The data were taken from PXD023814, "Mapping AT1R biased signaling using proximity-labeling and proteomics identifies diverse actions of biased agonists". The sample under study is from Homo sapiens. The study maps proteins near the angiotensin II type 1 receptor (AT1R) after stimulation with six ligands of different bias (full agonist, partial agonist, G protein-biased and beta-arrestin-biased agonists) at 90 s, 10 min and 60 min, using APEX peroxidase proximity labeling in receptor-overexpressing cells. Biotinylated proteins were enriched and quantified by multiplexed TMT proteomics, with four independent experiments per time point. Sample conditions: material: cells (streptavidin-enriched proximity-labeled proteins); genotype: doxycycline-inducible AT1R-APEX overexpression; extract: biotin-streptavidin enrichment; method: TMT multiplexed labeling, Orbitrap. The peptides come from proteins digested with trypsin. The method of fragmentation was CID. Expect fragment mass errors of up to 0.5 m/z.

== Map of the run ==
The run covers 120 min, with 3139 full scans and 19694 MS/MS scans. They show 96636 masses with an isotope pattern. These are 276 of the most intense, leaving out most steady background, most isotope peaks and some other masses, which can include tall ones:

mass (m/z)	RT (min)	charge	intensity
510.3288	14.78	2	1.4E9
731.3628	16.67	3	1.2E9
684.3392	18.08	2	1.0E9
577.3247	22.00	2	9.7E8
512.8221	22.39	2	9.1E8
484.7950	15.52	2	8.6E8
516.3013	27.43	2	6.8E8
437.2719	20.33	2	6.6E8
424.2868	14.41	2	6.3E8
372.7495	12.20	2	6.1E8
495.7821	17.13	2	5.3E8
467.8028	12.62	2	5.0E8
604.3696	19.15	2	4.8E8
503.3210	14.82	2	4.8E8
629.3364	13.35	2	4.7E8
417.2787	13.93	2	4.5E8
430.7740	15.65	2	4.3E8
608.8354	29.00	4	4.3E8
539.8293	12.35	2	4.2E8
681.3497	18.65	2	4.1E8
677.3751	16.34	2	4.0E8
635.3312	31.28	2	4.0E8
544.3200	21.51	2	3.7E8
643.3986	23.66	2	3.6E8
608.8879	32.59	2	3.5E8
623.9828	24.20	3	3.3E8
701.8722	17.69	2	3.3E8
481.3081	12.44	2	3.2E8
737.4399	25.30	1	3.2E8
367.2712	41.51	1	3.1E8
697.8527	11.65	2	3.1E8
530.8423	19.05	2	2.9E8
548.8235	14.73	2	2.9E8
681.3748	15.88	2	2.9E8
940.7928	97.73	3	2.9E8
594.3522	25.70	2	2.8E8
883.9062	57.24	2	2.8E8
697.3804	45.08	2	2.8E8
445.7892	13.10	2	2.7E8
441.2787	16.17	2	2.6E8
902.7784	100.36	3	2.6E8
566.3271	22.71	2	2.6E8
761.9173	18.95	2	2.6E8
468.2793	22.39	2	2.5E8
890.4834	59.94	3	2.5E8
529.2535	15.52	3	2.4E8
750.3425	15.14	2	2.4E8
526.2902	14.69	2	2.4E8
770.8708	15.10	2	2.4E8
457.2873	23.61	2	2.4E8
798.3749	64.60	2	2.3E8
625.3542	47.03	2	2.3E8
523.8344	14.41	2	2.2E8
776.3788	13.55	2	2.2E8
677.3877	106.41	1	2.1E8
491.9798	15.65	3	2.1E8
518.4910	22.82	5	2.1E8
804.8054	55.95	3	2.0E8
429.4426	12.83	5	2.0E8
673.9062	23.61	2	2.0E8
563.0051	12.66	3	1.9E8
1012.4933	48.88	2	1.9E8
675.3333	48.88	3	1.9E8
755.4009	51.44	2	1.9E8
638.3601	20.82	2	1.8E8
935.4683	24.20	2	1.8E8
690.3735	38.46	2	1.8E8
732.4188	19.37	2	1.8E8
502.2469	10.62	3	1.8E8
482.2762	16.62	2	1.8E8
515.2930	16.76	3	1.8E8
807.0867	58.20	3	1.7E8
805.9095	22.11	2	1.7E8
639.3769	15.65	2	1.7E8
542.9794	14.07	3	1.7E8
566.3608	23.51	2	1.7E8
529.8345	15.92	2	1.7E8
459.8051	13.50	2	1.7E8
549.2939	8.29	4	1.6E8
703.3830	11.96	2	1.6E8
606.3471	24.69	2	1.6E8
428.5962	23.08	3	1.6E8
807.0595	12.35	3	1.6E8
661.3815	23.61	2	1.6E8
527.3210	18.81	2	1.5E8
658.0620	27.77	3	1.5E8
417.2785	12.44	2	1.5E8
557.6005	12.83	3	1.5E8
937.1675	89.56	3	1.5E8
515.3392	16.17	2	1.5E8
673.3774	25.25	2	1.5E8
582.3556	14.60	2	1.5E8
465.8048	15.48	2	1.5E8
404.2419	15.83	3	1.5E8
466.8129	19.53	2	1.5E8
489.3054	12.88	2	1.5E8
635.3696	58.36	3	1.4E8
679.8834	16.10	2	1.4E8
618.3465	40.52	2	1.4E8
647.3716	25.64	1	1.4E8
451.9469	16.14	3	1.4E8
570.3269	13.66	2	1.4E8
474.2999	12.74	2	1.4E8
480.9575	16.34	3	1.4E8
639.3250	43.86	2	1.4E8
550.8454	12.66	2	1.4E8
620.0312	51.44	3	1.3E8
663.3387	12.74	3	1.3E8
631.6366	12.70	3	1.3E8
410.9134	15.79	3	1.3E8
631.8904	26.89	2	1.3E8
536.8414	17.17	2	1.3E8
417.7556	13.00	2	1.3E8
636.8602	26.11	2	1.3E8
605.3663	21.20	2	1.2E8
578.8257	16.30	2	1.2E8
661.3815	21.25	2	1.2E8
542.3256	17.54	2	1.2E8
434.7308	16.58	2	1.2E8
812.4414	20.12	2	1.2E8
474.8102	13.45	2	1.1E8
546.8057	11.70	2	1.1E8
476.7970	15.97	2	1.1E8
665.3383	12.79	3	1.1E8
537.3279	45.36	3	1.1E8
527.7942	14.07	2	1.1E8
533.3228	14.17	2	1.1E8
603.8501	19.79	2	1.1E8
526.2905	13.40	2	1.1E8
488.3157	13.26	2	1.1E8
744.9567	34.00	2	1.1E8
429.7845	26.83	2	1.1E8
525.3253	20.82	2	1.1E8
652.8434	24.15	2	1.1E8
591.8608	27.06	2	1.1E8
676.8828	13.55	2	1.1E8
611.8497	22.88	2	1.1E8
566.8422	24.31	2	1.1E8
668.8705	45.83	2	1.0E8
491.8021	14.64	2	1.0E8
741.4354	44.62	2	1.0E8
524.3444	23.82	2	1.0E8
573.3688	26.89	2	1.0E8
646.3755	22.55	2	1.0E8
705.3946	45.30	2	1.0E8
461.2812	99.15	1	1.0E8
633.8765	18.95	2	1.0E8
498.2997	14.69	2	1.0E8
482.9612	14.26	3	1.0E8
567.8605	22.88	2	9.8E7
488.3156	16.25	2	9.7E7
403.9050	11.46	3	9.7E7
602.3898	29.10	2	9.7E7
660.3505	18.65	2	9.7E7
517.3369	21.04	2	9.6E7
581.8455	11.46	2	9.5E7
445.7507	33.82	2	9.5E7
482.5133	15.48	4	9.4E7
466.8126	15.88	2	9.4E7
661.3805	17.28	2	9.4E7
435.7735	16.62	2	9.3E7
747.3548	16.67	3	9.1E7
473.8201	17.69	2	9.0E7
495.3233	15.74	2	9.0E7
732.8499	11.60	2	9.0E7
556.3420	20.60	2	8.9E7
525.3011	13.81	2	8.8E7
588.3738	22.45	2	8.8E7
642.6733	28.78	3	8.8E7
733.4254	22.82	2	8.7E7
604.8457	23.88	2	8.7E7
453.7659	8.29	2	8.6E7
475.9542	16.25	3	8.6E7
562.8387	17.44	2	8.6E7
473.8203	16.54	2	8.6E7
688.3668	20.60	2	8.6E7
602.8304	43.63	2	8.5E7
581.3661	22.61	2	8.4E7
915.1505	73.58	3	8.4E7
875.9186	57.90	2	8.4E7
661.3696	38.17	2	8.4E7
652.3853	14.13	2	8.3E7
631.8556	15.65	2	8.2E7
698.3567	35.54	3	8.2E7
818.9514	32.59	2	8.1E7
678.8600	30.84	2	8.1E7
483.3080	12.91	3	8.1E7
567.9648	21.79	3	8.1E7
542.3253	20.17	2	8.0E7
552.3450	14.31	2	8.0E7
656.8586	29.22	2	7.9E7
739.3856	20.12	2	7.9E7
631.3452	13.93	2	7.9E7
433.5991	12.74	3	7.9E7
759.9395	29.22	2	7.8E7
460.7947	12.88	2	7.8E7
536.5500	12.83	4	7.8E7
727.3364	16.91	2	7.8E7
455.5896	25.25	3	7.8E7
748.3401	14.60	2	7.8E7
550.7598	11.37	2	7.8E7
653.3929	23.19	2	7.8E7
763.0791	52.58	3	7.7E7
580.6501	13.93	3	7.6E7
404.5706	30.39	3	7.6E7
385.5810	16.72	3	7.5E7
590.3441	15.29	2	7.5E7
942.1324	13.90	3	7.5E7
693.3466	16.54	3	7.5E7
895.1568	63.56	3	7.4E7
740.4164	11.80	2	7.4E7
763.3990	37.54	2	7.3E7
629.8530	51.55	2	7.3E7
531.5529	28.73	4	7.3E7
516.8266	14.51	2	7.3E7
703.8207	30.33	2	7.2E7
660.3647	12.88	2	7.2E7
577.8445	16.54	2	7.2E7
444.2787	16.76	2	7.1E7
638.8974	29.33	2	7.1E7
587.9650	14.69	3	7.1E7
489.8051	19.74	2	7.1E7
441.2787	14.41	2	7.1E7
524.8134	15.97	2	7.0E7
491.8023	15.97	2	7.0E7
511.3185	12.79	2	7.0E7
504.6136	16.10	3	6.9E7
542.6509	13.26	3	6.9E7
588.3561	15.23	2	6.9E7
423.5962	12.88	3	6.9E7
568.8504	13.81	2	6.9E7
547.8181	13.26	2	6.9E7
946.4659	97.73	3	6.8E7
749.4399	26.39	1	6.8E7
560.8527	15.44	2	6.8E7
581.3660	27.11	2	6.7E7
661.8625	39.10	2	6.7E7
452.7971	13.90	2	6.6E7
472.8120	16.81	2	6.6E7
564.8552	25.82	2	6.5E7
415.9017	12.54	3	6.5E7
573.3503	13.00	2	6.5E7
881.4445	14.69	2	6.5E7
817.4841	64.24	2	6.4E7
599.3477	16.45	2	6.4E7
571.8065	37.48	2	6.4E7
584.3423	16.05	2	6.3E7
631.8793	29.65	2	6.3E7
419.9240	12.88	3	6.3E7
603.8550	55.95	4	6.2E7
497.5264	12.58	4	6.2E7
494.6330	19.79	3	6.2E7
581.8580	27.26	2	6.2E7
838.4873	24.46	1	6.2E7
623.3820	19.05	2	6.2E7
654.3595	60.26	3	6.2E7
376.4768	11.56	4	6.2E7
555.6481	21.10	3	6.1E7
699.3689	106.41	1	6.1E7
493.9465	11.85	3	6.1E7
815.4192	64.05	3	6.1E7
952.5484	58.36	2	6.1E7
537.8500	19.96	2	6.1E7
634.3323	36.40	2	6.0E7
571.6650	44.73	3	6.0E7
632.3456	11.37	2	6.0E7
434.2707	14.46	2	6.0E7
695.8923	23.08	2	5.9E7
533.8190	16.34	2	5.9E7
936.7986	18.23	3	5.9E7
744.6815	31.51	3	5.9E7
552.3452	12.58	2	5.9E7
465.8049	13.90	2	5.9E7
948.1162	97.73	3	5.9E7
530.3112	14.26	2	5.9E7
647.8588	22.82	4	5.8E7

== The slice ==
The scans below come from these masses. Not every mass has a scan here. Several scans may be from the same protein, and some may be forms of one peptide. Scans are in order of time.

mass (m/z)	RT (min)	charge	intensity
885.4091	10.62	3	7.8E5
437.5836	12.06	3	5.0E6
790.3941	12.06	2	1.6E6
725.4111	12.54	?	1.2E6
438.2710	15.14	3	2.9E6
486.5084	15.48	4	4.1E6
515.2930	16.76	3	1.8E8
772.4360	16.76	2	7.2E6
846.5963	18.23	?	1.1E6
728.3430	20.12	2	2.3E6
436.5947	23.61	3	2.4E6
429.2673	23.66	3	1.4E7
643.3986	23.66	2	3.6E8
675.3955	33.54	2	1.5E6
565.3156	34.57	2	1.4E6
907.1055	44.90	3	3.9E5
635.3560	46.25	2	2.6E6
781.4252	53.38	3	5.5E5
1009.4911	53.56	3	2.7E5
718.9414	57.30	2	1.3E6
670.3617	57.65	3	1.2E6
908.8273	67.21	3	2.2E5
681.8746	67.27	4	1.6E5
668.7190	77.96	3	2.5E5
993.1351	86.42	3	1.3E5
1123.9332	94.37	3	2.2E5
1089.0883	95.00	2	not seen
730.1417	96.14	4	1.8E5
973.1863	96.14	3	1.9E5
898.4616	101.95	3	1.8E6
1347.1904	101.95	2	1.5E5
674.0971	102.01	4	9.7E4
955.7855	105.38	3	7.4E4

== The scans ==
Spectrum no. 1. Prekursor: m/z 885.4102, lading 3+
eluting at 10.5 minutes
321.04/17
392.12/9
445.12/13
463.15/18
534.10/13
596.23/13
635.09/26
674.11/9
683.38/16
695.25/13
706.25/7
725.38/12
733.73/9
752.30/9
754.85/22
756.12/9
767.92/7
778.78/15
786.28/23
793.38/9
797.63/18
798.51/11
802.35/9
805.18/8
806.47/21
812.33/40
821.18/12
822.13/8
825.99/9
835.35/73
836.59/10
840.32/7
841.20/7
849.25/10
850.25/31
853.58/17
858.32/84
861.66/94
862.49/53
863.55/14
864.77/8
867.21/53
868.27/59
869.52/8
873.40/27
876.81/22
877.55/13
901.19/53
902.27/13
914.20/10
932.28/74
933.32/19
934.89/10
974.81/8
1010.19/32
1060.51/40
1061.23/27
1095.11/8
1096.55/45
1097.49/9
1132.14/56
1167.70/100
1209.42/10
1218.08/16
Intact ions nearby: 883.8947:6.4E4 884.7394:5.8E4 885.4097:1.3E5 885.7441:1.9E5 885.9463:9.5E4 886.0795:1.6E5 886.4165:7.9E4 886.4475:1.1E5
Ranked matches:
- (tmt)-NAGNAEDPHTETQQPEATAAATSN 99%
Fragment matches:
321.04  y3
392.12  y4
445.12  y5-H2O
463.15  y5
534.10  y6
635.09  y7
683.38  b11²⁺
706.25  y8
733.73  b12²⁺
786.28  b6
797.63  b13²⁺
835.35  y9
861.66  b14²⁺
877.55  y17²⁺
901.19  b7
902.27  b7 13C
932.28  y10
933.32  y10 13C
934.89  y18²⁺
974.81  b16²⁺
1010.19  b17²⁺
1060.51  y11
1061.23  b18²⁺
1096.55  b19²⁺
1132.14  b20²⁺
1167.70  b21²⁺
1218.08  b22²⁺

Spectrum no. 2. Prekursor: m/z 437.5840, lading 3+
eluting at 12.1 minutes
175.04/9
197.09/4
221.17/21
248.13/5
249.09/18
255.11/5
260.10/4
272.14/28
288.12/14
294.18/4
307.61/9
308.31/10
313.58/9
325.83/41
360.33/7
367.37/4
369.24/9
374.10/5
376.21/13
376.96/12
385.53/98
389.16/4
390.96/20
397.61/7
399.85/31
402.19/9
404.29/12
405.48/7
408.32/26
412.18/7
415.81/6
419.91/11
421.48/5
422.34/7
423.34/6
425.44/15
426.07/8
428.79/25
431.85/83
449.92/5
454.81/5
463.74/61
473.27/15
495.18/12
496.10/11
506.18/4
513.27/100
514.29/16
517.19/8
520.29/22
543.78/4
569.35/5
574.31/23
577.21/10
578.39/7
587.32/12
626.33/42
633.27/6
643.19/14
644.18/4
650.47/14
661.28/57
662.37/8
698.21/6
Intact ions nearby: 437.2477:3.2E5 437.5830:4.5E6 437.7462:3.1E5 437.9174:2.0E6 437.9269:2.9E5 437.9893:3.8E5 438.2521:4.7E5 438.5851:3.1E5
Ranked matches:
- (tmt)-SSLGSHQLPR 99%
Fragment matches:
175.04  y1
255.11  y2-NH3
272.14  y2
325.83  y5²⁺
369.24  y6²⁺
376.21  a2
397.61  y7²⁺
399.85  b6²⁺
404.29  b2
431.85  precursor-H2O³⁺
463.74  b7²⁺
513.27  y4
514.29  y4 13C
520.29  b8²⁺
574.31  b4
650.47  y5
661.28  b5
662.37  b5 13C

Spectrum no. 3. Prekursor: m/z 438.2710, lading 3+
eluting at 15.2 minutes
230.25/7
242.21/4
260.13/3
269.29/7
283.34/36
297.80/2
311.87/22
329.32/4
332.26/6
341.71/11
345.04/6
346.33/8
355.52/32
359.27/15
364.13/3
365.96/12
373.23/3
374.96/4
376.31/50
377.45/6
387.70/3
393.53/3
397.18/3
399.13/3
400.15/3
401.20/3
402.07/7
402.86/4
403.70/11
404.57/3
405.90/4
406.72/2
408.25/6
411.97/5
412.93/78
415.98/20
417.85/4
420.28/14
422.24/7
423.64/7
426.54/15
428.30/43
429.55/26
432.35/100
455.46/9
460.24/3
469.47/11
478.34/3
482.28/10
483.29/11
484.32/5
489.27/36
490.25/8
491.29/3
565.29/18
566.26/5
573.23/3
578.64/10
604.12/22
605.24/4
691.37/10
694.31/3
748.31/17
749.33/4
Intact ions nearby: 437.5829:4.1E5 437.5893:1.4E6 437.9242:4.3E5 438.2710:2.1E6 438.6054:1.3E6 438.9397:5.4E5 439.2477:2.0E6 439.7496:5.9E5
Ranked matches:
- (tmt)-VVHGSDLK(tmt) 99%
Fragment matches:
283.34  b3²⁺
311.87  b4²⁺
355.52  b5²⁺
359.27  y1-NH3
376.31  y1
377.45  y1 13C
403.70  b6-H2O²⁺
412.93  b6²⁺
428.30  b2
432.35  precursor-H2O³⁺
469.47  b7²⁺
489.27  y2
490.25  y2 13C
565.29  b3
566.26  b3 13C
604.12  y3
605.24  y3 13C
691.37  y4
748.31  y5
749.33  y5 13C

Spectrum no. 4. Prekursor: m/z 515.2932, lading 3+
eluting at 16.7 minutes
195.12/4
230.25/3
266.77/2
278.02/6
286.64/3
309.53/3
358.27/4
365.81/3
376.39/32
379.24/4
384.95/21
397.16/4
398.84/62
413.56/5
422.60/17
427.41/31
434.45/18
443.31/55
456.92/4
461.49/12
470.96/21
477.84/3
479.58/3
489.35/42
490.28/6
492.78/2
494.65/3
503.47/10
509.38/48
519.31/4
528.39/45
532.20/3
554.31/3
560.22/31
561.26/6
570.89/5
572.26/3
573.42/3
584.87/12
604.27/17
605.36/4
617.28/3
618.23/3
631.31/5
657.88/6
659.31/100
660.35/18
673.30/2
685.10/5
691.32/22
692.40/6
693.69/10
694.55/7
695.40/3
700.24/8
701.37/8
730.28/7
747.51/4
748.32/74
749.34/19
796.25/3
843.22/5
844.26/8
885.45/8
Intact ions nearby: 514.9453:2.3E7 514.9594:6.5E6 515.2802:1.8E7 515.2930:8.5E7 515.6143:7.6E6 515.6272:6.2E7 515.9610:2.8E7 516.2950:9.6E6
Compared with scan 3, this peptide measures about 231.07 Da heavier. Shared peaks include scan 3's y1, y2, y3, y4 and y5. Moved by the same mass, divided by the ion's charge: that scan's b2 to 659.31 (b4 here), b3 to 796.25 (b5 here), b3²⁺ to 398.84 (b5²⁺ here), b4²⁺ to 427.41 (b6²⁺ here), b5²⁺ to 470.96 (b7²⁺ here).
Ranked matches:
- (tmt)-AC(cam)VVHGSDLK(tmt) 99%
Fragment matches:
376.39  y1
398.84  b5²⁺
427.41  b6²⁺
434.45  y6-H2O²⁺
443.31  y6²⁺
470.96  b7²⁺
489.35  y2
490.28  y2 13C
492.78  y7²⁺
509.38  precursor-H2O³⁺
528.39  b8²⁺
532.20  a3
560.22  b3
561.26  b3 13C
584.87  b9²⁺
604.27  y3
605.36  y3 13C
659.31  b4
660.35  b4 13C
673.30  y4-H2O
691.32  y4
692.40  y4 13C
748.32  y5
749.34  y5 13C
796.25  b5
885.45  y6

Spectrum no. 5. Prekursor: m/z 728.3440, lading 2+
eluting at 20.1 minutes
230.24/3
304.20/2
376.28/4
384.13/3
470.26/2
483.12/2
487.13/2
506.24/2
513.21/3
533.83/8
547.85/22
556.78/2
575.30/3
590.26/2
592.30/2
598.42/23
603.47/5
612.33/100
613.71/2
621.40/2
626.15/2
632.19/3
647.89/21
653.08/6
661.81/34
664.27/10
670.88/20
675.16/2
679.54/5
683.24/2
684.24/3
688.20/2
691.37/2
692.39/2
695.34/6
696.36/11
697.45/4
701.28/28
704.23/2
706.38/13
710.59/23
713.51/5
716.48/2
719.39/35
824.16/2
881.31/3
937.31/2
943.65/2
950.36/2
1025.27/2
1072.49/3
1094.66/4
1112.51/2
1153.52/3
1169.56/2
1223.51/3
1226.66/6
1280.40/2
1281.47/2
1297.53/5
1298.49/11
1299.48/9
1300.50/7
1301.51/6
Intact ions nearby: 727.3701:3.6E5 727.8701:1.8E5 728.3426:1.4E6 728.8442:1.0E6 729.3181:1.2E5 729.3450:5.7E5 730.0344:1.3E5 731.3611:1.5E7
Ranked matches:
- (tmt)-GGSGSGPTIEEVD, carrying a sodium ion in place of a proton (+21.982 Da) at an undetermined site 40%
Fragment matches:
384.13  y3
470.26  b4-H2O
513.21  y4
575.30  b5
626.15  y5
632.19  b6
701.28  a7
719.39  precursor-H2O²⁺
881.31  y8
950.36  y9-H2O
1072.49  b10
1169.56  y12

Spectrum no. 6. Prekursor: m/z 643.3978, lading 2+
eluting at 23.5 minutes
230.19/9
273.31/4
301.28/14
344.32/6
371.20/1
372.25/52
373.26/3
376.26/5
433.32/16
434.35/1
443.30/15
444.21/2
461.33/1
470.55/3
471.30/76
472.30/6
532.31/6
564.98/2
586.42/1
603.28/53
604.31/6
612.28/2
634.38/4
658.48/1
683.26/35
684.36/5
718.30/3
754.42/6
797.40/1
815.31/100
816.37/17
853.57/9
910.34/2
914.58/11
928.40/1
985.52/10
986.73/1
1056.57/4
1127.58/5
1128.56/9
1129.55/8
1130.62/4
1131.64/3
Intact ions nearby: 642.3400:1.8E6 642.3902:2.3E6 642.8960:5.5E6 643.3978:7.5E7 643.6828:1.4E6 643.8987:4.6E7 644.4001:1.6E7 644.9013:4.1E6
Ranked matches:
- (tmt)-AAVPDAVGK(tmt) 99%
Fragment matches:
273.31  a1
301.28  b1
344.32  a2
372.25  b2
373.26  b2 13C
376.26  y1
433.32  y2
434.35  y2 13C
443.30  a3
471.30  b3
472.30  b3 13C
532.31  y3
586.42  y4-NH3
603.28  y4
604.31  y4 13C
634.38  precursor-H2O²⁺
683.26  b5
684.36  b5 13C
718.30  y5
754.42  b6
815.31  y6
816.37  y6 13C
853.57  b7
914.58  y7
985.52  y8

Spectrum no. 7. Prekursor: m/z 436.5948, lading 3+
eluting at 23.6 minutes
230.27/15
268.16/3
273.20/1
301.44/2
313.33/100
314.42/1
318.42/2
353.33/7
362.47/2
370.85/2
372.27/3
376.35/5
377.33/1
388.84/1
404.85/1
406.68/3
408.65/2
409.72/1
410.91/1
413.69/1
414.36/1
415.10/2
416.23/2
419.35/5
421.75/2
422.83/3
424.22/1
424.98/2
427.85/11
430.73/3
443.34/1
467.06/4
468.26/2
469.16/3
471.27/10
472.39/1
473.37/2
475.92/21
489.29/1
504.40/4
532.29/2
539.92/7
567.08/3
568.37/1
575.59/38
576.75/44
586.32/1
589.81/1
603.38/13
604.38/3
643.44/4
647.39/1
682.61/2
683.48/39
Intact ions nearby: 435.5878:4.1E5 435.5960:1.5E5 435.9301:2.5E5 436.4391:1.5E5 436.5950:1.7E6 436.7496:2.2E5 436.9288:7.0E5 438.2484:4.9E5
Ranked matches:
- (tmt)-AAVPDAVGK(tmt) + a sodium ion in place of a proton (+21.982 Da) (site open) 40%
Fragment matches:
353.33  b5²⁺
372.27  b2
376.35  y1
377.33  y1 13C
419.35  y6²⁺
471.27  b3
472.39  b3 13C
504.40  y8²⁺
603.38  y4
604.38  y4 13C

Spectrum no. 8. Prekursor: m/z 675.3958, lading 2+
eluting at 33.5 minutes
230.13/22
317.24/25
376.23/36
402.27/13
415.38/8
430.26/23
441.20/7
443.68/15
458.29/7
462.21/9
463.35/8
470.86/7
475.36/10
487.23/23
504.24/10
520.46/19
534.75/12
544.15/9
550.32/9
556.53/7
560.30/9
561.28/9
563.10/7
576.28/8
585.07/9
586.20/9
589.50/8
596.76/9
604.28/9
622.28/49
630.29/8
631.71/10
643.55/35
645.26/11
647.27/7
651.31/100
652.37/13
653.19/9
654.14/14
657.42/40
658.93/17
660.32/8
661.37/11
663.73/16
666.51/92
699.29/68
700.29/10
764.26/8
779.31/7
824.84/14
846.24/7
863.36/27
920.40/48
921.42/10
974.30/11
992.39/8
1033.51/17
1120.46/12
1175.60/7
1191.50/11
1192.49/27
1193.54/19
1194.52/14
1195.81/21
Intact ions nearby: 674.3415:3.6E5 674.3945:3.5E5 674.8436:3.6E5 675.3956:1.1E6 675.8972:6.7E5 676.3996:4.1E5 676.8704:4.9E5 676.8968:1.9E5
Ranked matches:
- (tmt)-SIGPDFQK(tmt) 98%
Fragment matches:
317.24  b1
376.23  y1
402.27  a2
430.26  b2
487.23  b3
504.24  y2
651.31  y3
652.37  y3 13C
666.51  precursor-H2O²⁺
699.29  b5
700.29  b5 13C
863.36  y5
920.40  y6
921.42  y6 13C
974.30  b7
1033.51  y7

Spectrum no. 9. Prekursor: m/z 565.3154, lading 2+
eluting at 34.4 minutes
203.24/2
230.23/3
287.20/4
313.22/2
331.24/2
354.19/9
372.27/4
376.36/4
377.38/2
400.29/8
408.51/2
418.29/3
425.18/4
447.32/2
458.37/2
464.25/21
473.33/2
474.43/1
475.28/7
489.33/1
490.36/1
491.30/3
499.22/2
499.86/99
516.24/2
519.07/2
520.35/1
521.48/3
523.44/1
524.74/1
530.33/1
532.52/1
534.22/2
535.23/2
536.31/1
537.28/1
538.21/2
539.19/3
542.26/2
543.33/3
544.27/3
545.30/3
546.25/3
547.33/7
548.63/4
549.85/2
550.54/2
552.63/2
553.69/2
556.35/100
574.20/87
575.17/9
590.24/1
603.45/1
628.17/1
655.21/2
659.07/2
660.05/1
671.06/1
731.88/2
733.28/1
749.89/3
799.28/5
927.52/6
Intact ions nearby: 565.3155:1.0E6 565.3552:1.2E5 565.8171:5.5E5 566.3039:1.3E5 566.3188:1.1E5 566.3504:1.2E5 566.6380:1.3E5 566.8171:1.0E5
Ranked matches:
- (tmt)-NMVPQQAL 98%
Fragment matches:
475.28  b2
546.25  a3
574.20  b3
575.17  b3 13C
927.52  b6

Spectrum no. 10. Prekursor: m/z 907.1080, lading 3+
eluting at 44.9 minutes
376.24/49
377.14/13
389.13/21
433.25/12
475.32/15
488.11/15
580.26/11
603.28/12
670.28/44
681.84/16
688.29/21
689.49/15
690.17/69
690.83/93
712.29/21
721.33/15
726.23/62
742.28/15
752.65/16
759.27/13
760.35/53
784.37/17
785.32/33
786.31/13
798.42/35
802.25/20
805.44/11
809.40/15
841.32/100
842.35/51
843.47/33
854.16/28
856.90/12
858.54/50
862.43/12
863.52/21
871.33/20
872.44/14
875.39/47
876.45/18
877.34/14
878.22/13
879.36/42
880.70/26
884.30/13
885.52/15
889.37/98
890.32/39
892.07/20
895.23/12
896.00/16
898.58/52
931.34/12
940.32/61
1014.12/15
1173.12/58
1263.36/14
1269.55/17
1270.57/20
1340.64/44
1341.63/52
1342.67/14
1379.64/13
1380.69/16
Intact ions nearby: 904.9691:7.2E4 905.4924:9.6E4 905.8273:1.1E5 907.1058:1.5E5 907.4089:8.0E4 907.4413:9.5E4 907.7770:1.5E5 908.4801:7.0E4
Ranked matches:
- (tmt)-QPTWVPDSEAPNC(cam)MNC(cam)QVK(tmt) 65%
Fragment matches:
376.24  y1
377.14  y1 13C
475.32  y2
603.28  y3
690.83  y9²⁺
726.23  y10²⁺
742.28  b4
841.32  b5
842.35  b5 13C
856.90  b13²⁺
940.32  y14²⁺
1269.55  b9
1340.64  b10
1379.64  y9

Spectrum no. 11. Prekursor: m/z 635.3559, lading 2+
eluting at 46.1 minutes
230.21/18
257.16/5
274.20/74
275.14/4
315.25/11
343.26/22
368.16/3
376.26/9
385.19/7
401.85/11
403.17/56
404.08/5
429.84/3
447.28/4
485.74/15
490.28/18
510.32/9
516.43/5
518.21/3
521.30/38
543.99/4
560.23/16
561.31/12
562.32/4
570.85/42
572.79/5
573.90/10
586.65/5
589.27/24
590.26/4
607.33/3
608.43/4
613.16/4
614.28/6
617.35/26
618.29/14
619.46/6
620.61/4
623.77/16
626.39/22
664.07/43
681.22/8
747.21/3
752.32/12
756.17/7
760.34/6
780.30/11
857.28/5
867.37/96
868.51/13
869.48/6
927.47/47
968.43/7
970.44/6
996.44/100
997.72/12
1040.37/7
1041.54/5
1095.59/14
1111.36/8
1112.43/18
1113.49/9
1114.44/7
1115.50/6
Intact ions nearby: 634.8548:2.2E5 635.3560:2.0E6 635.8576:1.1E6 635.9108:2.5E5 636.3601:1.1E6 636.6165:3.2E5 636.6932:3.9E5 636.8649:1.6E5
Ranked matches:
- (tmt)-IFVYDEVR 99%
Fragment matches:
257.16  y2-NH3
274.20  y2
315.25  a1
343.26  b1
385.19  y3-H2O
403.17  y3
404.08  y3 13C
490.28  b2
518.21  y4
589.27  b3
590.26  b3 13C
626.39  precursor-H2O²⁺
681.22  y5
752.32  b4
780.30  y6
867.37  b5
868.51  b5 13C
927.47  y7
968.43  a6
996.44  b6
1095.59  b7

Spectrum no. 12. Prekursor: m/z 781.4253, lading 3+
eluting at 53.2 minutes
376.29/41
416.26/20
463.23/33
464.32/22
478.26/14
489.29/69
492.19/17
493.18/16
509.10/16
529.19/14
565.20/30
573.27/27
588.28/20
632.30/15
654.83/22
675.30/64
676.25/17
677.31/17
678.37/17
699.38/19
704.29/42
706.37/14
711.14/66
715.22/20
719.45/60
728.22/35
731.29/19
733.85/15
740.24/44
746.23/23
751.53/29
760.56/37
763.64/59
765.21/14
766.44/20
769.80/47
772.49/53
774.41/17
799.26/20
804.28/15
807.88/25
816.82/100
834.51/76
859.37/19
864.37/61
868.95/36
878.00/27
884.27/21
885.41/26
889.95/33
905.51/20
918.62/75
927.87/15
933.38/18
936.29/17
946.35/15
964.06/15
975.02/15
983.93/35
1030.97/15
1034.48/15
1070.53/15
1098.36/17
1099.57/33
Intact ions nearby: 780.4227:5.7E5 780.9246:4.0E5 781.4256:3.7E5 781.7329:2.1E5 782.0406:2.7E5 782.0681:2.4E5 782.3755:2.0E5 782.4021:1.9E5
Ranked matches:
- (tmt)-ADGPPHGGVQYEMVSVLK(tmt) 99%
Fragment matches:
376.29  y1
416.26  b2
489.29  y2
573.27  b10²⁺
588.28  y3
675.30  y4
676.25  y4 13C
719.45  b12²⁺
769.80  y12²⁺
774.41  y5
804.28  b6
834.51  b14²⁺
878.00  b15²⁺ or y14-H2O²⁺
905.51  y6
918.62  b8 or b16-H2O²⁺
964.06  y16²⁺
983.93  b17²⁺
1034.48  y7

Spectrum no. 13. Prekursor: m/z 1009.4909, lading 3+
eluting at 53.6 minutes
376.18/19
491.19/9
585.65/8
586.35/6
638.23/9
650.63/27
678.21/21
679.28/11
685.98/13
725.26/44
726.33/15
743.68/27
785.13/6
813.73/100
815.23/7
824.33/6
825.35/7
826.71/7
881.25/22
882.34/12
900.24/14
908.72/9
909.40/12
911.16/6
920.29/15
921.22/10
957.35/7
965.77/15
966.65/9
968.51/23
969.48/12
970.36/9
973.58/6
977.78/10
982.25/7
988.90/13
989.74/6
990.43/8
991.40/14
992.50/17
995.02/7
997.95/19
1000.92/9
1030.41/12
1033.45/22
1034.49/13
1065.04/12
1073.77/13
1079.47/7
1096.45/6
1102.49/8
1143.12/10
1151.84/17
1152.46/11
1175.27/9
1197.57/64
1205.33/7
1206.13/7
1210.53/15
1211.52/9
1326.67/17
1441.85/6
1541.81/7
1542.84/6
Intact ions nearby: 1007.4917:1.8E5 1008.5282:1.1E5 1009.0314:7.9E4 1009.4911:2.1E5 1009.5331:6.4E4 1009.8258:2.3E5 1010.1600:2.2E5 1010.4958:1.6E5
Ranked matches:
- (tmt)-WFDNQIHEADTTENQSGVSFDK(tmt) 99%
Fragment matches:
376.18  y1
491.19  y2
585.65  b7²⁺
638.23  y3
678.21  b3
679.28  b3 13C
685.98  b9²⁺
725.26  y4
726.33  y4 13C
824.33  y5
881.25  y6
882.34  y6 13C
909.40  b13²⁺
965.77  b14²⁺
968.51  y7
969.48  y7 13C
997.95  y16²⁺
1030.41  b15²⁺
1033.45  b6
1034.49  b6 13C
1073.77  b16²⁺
1079.47  y8-NH3
1096.45  y8
1102.49  b17²⁺
1151.84  b18²⁺
1152.46  b7-H2O
1175.27  y19²⁺
1210.53  y9
1211.52  y9 13C
1541.81  y12
1542.84  y12 13C

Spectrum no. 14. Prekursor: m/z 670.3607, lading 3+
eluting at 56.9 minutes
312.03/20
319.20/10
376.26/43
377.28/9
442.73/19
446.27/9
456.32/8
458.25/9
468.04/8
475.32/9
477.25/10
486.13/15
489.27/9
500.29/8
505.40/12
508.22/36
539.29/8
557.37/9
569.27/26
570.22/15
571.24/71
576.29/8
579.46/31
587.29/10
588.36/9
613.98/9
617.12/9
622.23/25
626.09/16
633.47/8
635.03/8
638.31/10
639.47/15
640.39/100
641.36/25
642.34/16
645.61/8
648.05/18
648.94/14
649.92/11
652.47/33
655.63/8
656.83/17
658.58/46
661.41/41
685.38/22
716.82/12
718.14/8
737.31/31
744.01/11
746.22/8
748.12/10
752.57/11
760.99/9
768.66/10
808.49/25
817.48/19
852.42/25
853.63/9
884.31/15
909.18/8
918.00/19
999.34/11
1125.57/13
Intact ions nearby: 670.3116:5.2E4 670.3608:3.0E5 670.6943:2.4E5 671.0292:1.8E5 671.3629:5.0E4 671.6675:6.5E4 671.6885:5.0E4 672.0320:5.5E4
Ranked matches:
- (tmt)-LLLAPDGTDFDNPVHR 99%
Fragment matches:
312.03  y2
442.73  y7²⁺
456.32  b2
500.29  y8²⁺
508.22  y4
569.27  b3
579.46  y10²⁺
622.23  y5
640.39  b4
641.36  b4 13C
685.38  y12²⁺ or b11-H2O²⁺
737.31  y6
852.42  b6
884.31  y7
918.00  b15²⁺
999.34  y8
1125.57  b9

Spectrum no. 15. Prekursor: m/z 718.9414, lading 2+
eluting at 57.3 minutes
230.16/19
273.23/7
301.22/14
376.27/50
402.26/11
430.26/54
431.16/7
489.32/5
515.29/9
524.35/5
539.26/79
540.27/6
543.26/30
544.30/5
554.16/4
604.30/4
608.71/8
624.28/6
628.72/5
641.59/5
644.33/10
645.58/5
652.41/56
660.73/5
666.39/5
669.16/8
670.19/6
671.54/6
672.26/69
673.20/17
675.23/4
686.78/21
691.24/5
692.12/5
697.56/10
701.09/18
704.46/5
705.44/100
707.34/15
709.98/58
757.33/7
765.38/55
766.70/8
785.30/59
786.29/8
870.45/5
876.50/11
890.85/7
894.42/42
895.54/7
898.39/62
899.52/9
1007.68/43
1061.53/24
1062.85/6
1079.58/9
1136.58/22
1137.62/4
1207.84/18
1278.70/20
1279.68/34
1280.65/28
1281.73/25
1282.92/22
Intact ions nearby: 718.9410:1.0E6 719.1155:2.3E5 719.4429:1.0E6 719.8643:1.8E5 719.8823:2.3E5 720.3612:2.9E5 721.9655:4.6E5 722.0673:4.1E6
Ranked matches:
- (tmt)-AEIELLYK(tmt) 99%
Fragment matches:
273.23  a1
301.22  b1
376.27  y1
402.26  a2
430.26  b2
431.16  b2 13C
515.29  a3
539.26  y2
540.27  y2 13C
543.26  b3
544.30  b3 13C
644.33  a4
652.41  y3
672.26  b4
673.20  b4 13C
709.98  precursor-H2O²⁺
757.33  a5
765.38  y4
785.30  b5
786.29  b5 13C
870.45  a6
876.50  y5-H2O
894.42  y5
895.54  y5 13C
898.39  b6
899.52  b6 13C
1007.68  y6
1061.53  b7
1136.58  y7
1137.62  y7 13C

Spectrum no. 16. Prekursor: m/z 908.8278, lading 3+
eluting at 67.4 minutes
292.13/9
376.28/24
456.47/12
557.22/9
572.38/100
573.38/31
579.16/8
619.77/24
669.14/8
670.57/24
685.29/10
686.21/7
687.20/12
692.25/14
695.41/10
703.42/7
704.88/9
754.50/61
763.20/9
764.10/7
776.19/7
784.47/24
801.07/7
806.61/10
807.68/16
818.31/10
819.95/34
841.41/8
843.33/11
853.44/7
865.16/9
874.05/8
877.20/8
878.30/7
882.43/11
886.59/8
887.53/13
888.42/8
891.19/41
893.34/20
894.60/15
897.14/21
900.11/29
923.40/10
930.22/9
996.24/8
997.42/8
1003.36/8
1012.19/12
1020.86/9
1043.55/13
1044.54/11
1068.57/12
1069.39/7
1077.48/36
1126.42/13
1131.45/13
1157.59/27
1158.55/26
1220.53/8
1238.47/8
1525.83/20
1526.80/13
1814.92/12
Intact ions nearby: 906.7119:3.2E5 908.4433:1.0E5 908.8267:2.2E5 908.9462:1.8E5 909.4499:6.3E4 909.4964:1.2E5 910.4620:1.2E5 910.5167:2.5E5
Ranked matches:
- (tmt)-TLILNC(cam)VNPDNENSPEIPVK(tmt) 99%
Fragment matches:
376.28  y1
456.47  y6²⁺
557.22  b3 or y8²⁺
572.38  y3
573.38  y3 13C
670.57  b4
685.29  b10²⁺ or y4
784.47  b5 or y12²⁺
841.41  y13²⁺
882.43  y14-NH3²⁺ or y14-H2O²⁺
891.19  y14²⁺
894.60  y6-NH3
1020.86  b16²⁺
1043.55  b7
1077.48  b17²⁺
1157.59  b8

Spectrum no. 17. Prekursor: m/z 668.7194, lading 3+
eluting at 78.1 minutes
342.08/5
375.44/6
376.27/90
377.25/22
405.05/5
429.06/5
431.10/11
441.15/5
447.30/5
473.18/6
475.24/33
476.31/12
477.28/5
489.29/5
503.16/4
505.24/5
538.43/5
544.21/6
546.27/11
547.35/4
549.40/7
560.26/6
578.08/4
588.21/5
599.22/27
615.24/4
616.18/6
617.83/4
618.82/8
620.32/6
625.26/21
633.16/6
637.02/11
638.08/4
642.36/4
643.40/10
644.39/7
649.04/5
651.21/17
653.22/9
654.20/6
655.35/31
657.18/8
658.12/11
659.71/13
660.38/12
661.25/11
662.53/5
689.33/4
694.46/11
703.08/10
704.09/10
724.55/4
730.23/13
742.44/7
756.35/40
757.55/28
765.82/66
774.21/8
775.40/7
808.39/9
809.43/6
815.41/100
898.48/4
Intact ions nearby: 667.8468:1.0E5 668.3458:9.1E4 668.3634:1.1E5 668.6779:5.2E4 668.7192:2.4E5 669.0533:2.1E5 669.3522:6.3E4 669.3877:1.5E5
Ranked matches:
- (tmt)-QATLIPDEVFDAVK(tmt) 99%
Fragment matches:
376.27  y1
377.25  y1 13C
475.24  y2
476.31  y2 13C
546.27  y3
547.35  y3 13C
599.22  b9²⁺
625.26  b4-H2O or y9²⁺
643.40  b4
756.35  b5
765.82  b12²⁺
808.39  y5
809.43  y5 13C

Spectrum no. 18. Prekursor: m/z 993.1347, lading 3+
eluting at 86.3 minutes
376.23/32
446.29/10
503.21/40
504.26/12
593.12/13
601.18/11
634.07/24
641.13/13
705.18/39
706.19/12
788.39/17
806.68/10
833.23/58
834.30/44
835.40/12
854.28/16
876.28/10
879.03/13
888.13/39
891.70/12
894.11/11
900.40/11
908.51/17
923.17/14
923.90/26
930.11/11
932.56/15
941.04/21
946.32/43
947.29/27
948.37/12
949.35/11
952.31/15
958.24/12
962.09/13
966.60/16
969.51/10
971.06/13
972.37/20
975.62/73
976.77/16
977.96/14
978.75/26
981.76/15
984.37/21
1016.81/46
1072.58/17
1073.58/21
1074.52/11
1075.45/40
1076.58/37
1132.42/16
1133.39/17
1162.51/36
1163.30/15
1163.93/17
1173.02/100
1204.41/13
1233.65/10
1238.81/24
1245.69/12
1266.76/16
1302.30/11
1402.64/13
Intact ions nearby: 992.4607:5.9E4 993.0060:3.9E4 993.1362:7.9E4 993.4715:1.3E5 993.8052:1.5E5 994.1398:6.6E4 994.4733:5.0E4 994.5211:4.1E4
Ranked matches:
- (tmt)-TYFFSAESPEEQEAWIQAMGEAAR 90%
Fragment matches:
503.21  y5
504.26  y5 13C
634.07  y6
641.13  b3
705.18  y7
706.19  y7 13C
788.39  b4
833.23  y8
888.13  b13²⁺
908.51  y16²⁺
946.32  y9 or b6
952.31  y17²⁺
1016.81  y18²⁺ or b15²⁺
1075.45  b7
1132.42  y10
1162.51  b8
1173.02  b18²⁺
1266.76  b20²⁺

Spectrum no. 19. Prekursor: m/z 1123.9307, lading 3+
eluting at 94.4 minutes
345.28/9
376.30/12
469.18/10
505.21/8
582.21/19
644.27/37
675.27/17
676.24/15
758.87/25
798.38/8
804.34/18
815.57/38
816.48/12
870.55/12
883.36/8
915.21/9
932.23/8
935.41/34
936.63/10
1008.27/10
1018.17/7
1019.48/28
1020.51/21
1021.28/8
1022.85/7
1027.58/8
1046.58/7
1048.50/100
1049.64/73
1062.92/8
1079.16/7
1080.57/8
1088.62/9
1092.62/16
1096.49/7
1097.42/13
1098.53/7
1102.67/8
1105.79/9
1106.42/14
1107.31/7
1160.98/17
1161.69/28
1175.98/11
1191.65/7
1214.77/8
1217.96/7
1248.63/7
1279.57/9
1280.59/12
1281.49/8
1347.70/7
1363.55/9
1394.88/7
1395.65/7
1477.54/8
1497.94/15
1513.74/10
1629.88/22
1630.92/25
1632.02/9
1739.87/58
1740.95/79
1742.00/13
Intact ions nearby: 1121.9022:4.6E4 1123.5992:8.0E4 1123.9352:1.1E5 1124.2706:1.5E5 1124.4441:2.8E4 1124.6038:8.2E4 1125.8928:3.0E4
Ranked matches:
- (tmt)-DGIEPGHIPGTVNIPFTDFLSQEGLEK(tmt) isolated at M+1 85%
Fragment matches:
345.28  b1
376.30  y1
505.21  y2
644.27  b4
675.27  y4
758.87  b13²⁺
798.38  b6
804.34  y5
815.57  b14²⁺
870.55  y13²⁺
935.41  b7
1019.48  y7
1048.50  b8
1049.64  b8 13C
1160.98  y19²⁺
1175.98  b20²⁺
1279.57  y9
1347.70  b23²⁺
1363.55  y23²⁺
1629.88  b14
1630.92  b14 13C
1739.87  y13

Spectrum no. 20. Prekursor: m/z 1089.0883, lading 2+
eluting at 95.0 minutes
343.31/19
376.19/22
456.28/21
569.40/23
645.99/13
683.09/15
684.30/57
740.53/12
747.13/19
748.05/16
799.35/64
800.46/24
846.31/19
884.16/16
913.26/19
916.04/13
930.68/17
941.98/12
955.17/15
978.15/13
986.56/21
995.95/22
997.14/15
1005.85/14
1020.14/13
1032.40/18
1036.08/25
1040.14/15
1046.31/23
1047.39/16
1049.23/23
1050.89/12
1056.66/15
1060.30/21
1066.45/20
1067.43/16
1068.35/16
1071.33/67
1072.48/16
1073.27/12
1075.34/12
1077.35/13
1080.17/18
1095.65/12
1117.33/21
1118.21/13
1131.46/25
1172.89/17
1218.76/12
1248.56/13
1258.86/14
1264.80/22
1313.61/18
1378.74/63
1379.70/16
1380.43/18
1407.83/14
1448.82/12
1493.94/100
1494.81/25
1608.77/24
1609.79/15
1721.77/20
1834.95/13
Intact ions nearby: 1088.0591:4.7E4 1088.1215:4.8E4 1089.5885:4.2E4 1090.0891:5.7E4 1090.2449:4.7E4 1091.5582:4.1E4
Ranked matches:
- (tmt)-ILLDDNFASIVTGVEEGR 99%
Fragment matches:
343.31  b1
456.28  b2
569.40  b3
645.99  y6
684.30  b4
747.13  y7
799.35  b5
800.46  b5 13C
846.31  y8
913.26  b6
1032.40  a7
1046.31  y10
1047.39  y10 13C
1060.30  b7
1080.17  precursor-H2O²⁺
1117.33  y11
1118.21  y11 13C
1131.46  b8
1218.76  b9
1264.80  y12
1313.61  b10-H2O
1378.74  y13
1379.70  y13 13C
1493.94  y14
1494.81  y14 13C
1608.77  y15
1609.79  y15 13C
1721.77  y16
1834.95  y17

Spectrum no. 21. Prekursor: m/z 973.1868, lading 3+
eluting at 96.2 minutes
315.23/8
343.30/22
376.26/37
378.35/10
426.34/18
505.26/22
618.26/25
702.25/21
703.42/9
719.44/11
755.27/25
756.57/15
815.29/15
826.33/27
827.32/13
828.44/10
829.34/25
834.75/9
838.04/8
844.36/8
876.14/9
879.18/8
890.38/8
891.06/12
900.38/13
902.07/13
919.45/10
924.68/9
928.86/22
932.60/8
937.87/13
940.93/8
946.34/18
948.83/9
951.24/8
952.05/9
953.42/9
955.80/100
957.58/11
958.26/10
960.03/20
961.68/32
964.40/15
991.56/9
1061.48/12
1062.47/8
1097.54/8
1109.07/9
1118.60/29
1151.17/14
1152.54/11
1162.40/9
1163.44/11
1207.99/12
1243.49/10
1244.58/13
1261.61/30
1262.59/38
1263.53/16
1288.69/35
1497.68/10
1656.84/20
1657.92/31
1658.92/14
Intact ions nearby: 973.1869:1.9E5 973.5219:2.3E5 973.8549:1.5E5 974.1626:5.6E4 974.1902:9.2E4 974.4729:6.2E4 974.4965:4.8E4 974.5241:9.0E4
Ranked matches:
- (tmt)-IPFDLMDTVPAEQLYEAHLEK(tmt) 99%
Fragment matches:
315.23  a1
343.30  b1
376.26  y1
378.35  y4²⁺
505.26  y2
618.26  y3
702.25  b4
703.42  b4 13C
755.27  y4
815.29  b5
826.33  y5
827.32  y5 13C
829.34  y12²⁺
844.36  b13²⁺
900.38  b14²⁺
928.86  y14²⁺
946.34  b6
955.80  y6
1061.48  b7
1062.47  b7 13C
1109.07  y17²⁺
1118.60  y7
1162.40  b8
1261.61  b9
1262.59  b20-H2O²⁺
1656.84  y12

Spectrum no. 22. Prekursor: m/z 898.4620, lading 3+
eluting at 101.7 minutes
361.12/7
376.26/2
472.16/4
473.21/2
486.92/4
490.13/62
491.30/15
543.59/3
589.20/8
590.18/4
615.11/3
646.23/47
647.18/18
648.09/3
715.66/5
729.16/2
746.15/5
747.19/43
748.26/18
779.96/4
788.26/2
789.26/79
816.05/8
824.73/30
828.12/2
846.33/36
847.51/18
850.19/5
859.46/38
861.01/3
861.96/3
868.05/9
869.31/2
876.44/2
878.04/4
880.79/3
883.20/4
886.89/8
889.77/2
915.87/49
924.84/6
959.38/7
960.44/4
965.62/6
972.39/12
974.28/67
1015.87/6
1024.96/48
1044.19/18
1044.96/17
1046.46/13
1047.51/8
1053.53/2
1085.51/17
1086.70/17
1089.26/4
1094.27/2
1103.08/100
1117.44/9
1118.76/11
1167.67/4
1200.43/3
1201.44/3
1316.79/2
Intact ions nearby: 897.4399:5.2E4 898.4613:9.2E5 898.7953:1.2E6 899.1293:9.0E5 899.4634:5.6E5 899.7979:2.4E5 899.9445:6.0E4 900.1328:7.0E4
Against scan 20, this peptide measures about 516.20 Da heavier. Shared peaks include that scan's y6, y8, y10 and y11. Moved by the same mass: scan 20's b1 to 859.46 (b6 here), b2 to 972.39 (b7 here), b3 to 1085.51 (b8 here), b4 to 1200.43 (b9 here).
Ranked matches:
- (tmt)-QAADMILLDDNFASIVTGVEEGR 99%
Fragment matches:
361.12  y3
490.13  y4
491.30  y4 13C
589.20  y5
590.18  y5 13C
615.11  b4
646.23  y6
647.18  y6 13C
746.15  b5
747.19  y7 or y14²⁺
789.26  b12²⁺
824.73  b13²⁺
846.33  y8
847.51  y8 13C
859.46  b6
868.05  b14²⁺
959.38  y9
960.44  y9 13C
972.39  b7
974.28  y18²⁺ or b16²⁺
1024.96  b17²⁺
1044.19  b18-H2O²⁺
1046.46  y10
1047.51  y10 13C
1085.51  b8
1117.44  y11
1200.43  b9

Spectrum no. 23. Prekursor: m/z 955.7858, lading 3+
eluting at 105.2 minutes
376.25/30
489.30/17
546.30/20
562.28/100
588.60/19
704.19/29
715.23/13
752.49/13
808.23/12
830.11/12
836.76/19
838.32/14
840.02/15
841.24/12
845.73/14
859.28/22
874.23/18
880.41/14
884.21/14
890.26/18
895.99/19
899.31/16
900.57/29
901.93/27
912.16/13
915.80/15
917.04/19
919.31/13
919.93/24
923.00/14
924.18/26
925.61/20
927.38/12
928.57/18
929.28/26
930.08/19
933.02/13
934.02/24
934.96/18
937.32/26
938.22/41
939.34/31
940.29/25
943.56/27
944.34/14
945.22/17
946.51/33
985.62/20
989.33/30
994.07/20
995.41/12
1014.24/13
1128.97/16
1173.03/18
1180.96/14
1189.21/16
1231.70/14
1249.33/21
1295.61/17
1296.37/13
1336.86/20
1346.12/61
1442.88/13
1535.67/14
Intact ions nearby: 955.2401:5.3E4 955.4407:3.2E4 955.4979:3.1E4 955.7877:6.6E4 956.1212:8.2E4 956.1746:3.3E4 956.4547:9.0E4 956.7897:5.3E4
Ranked matches: unidentified

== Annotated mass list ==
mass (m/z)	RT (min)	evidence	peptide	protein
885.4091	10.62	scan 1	(tmt)-NAGNAEDPHTETQQPEATAAATSN	BAG3
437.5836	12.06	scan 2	(tmt)-SSLGSHQLPR	BAG3
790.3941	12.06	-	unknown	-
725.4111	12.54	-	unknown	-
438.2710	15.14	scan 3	(tmt)-VVHGSDLK(tmt)	ATP1A1 (or a close relative)
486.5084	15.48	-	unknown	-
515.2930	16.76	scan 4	(tmt)-AC(cam)VVHGSDLK(tmt)	ATP1A1 (or a close relative)
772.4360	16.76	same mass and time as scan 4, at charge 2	(tmt)-AC(cam)VVHGSDLK(tmt)	ATP1A1 (or a close relative)
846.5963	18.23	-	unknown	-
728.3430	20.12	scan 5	(tmt)-GGSGSGPTIEEVD with a sodium ion in place of a proton (+21.982 Da); the site is not settled (only a guess)	HSPA1A, if the peptide is right
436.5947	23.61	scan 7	(tmt)-AAVPDAVGK(tmt) plus a sodium ion in place of a proton (+21.982 Da), site not determined (only a guess)	ATP1A1 (or a close relative), if the peptide is right
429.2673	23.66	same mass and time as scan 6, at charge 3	(tmt)-AAVPDAVGK(tmt)	ATP1A1 (or a close relative)
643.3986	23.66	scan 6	(tmt)-AAVPDAVGK(tmt)	ATP1A1 (or a close relative)
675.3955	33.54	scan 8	(tmt)-SIGPDFQK(tmt)	CNN2
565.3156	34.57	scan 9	(tmt)-NMVPQQAL	ATP1A1 (or a close relative)
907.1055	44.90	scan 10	(tmt)-QPTWVPDSEAPNC(cam)MNC(cam)QVK(tmt) (uncertain)	ZFYVE16, if the peptide is right
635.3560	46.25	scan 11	(tmt)-IFVYDEVR	ATP1A1
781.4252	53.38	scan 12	(tmt)-ADGPPHGGVQYEMVSVLK(tmt)	PLXNA2
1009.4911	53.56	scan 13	(tmt)-WFDNQIHEADTTENQSGVSFDK(tmt)	ATP1A1
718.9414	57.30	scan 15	(tmt)-AEIELLYK(tmt)	ADGRL1
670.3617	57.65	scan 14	(tmt)-LLLAPDGTDFDNPVHR	MPRIP
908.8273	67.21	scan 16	(tmt)-TLILNC(cam)VNPDNENSPEIPVK(tmt)	PLXNA2
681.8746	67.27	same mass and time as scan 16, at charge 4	(tmt)-TLILNC(cam)VNPDNENSPEIPVK(tmt)	PLXNA2
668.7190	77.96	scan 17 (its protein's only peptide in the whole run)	(tmt)-QATLIPDEVFDAVK(tmt)	LRRC40 (rests on one peptide)
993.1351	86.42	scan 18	(tmt)-TYFFSAESPEEQEAWIQAMGEAAR	PLEKHA6
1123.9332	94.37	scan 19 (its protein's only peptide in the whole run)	(tmt)-DGIEPGHIPGTVNIPFTDFLSQEGLEK(tmt) isolated at M+1	MPST (rests on one peptide)
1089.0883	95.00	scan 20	(tmt)-ILLDDNFASIVTGVEEGR	ATP1A1 (or a close relative)
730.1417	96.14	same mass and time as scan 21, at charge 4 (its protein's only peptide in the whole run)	(tmt)-IPFDLMDTVPAEQLYEAHLEK(tmt)	ARHGAP35 (rests on one peptide)
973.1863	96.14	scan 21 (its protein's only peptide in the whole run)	(tmt)-IPFDLMDTVPAEQLYEAHLEK(tmt)	ARHGAP35 (rests on one peptide)
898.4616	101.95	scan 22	(tmt)-QAADMILLDDNFASIVTGVEEGR	ATP1A1 (or a close relative)
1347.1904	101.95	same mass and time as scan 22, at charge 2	(tmt)-QAADMILLDDNFASIVTGVEEGR	ATP1A1 (or a close relative)
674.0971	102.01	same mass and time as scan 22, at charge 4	(tmt)-QAADMILLDDNFASIVTGVEEGR	ATP1A1 (or a close relative)
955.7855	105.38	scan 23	unknown	-

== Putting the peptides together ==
- Scans 1 and 2: 2 peptides of BAG family molecular chaperone regulator 3 (BAG3, O95817). These scans cover residues 194-203 and 538-561 of its 575 residues.
- Scans 3, 4, 6, 9, 11, 13, 20 and 22: 8 peptides of Sodium/potassium-transporting ATPase subunit alpha-1 (ATP1A1, P05023). These scans cover residues 163-170, 392-413, 597-605, 662-671, 744-766 and 998-1005 of its 1023 residues. 6 of the peptides could also come from a close relative. Scan 7 may belong here too.
- Scans 12 and 16: 2 peptides of Plexin-A2 (PLXNA2, O75051). These scans cover residues 460-477 and 1499-1518 of its 1894 residues.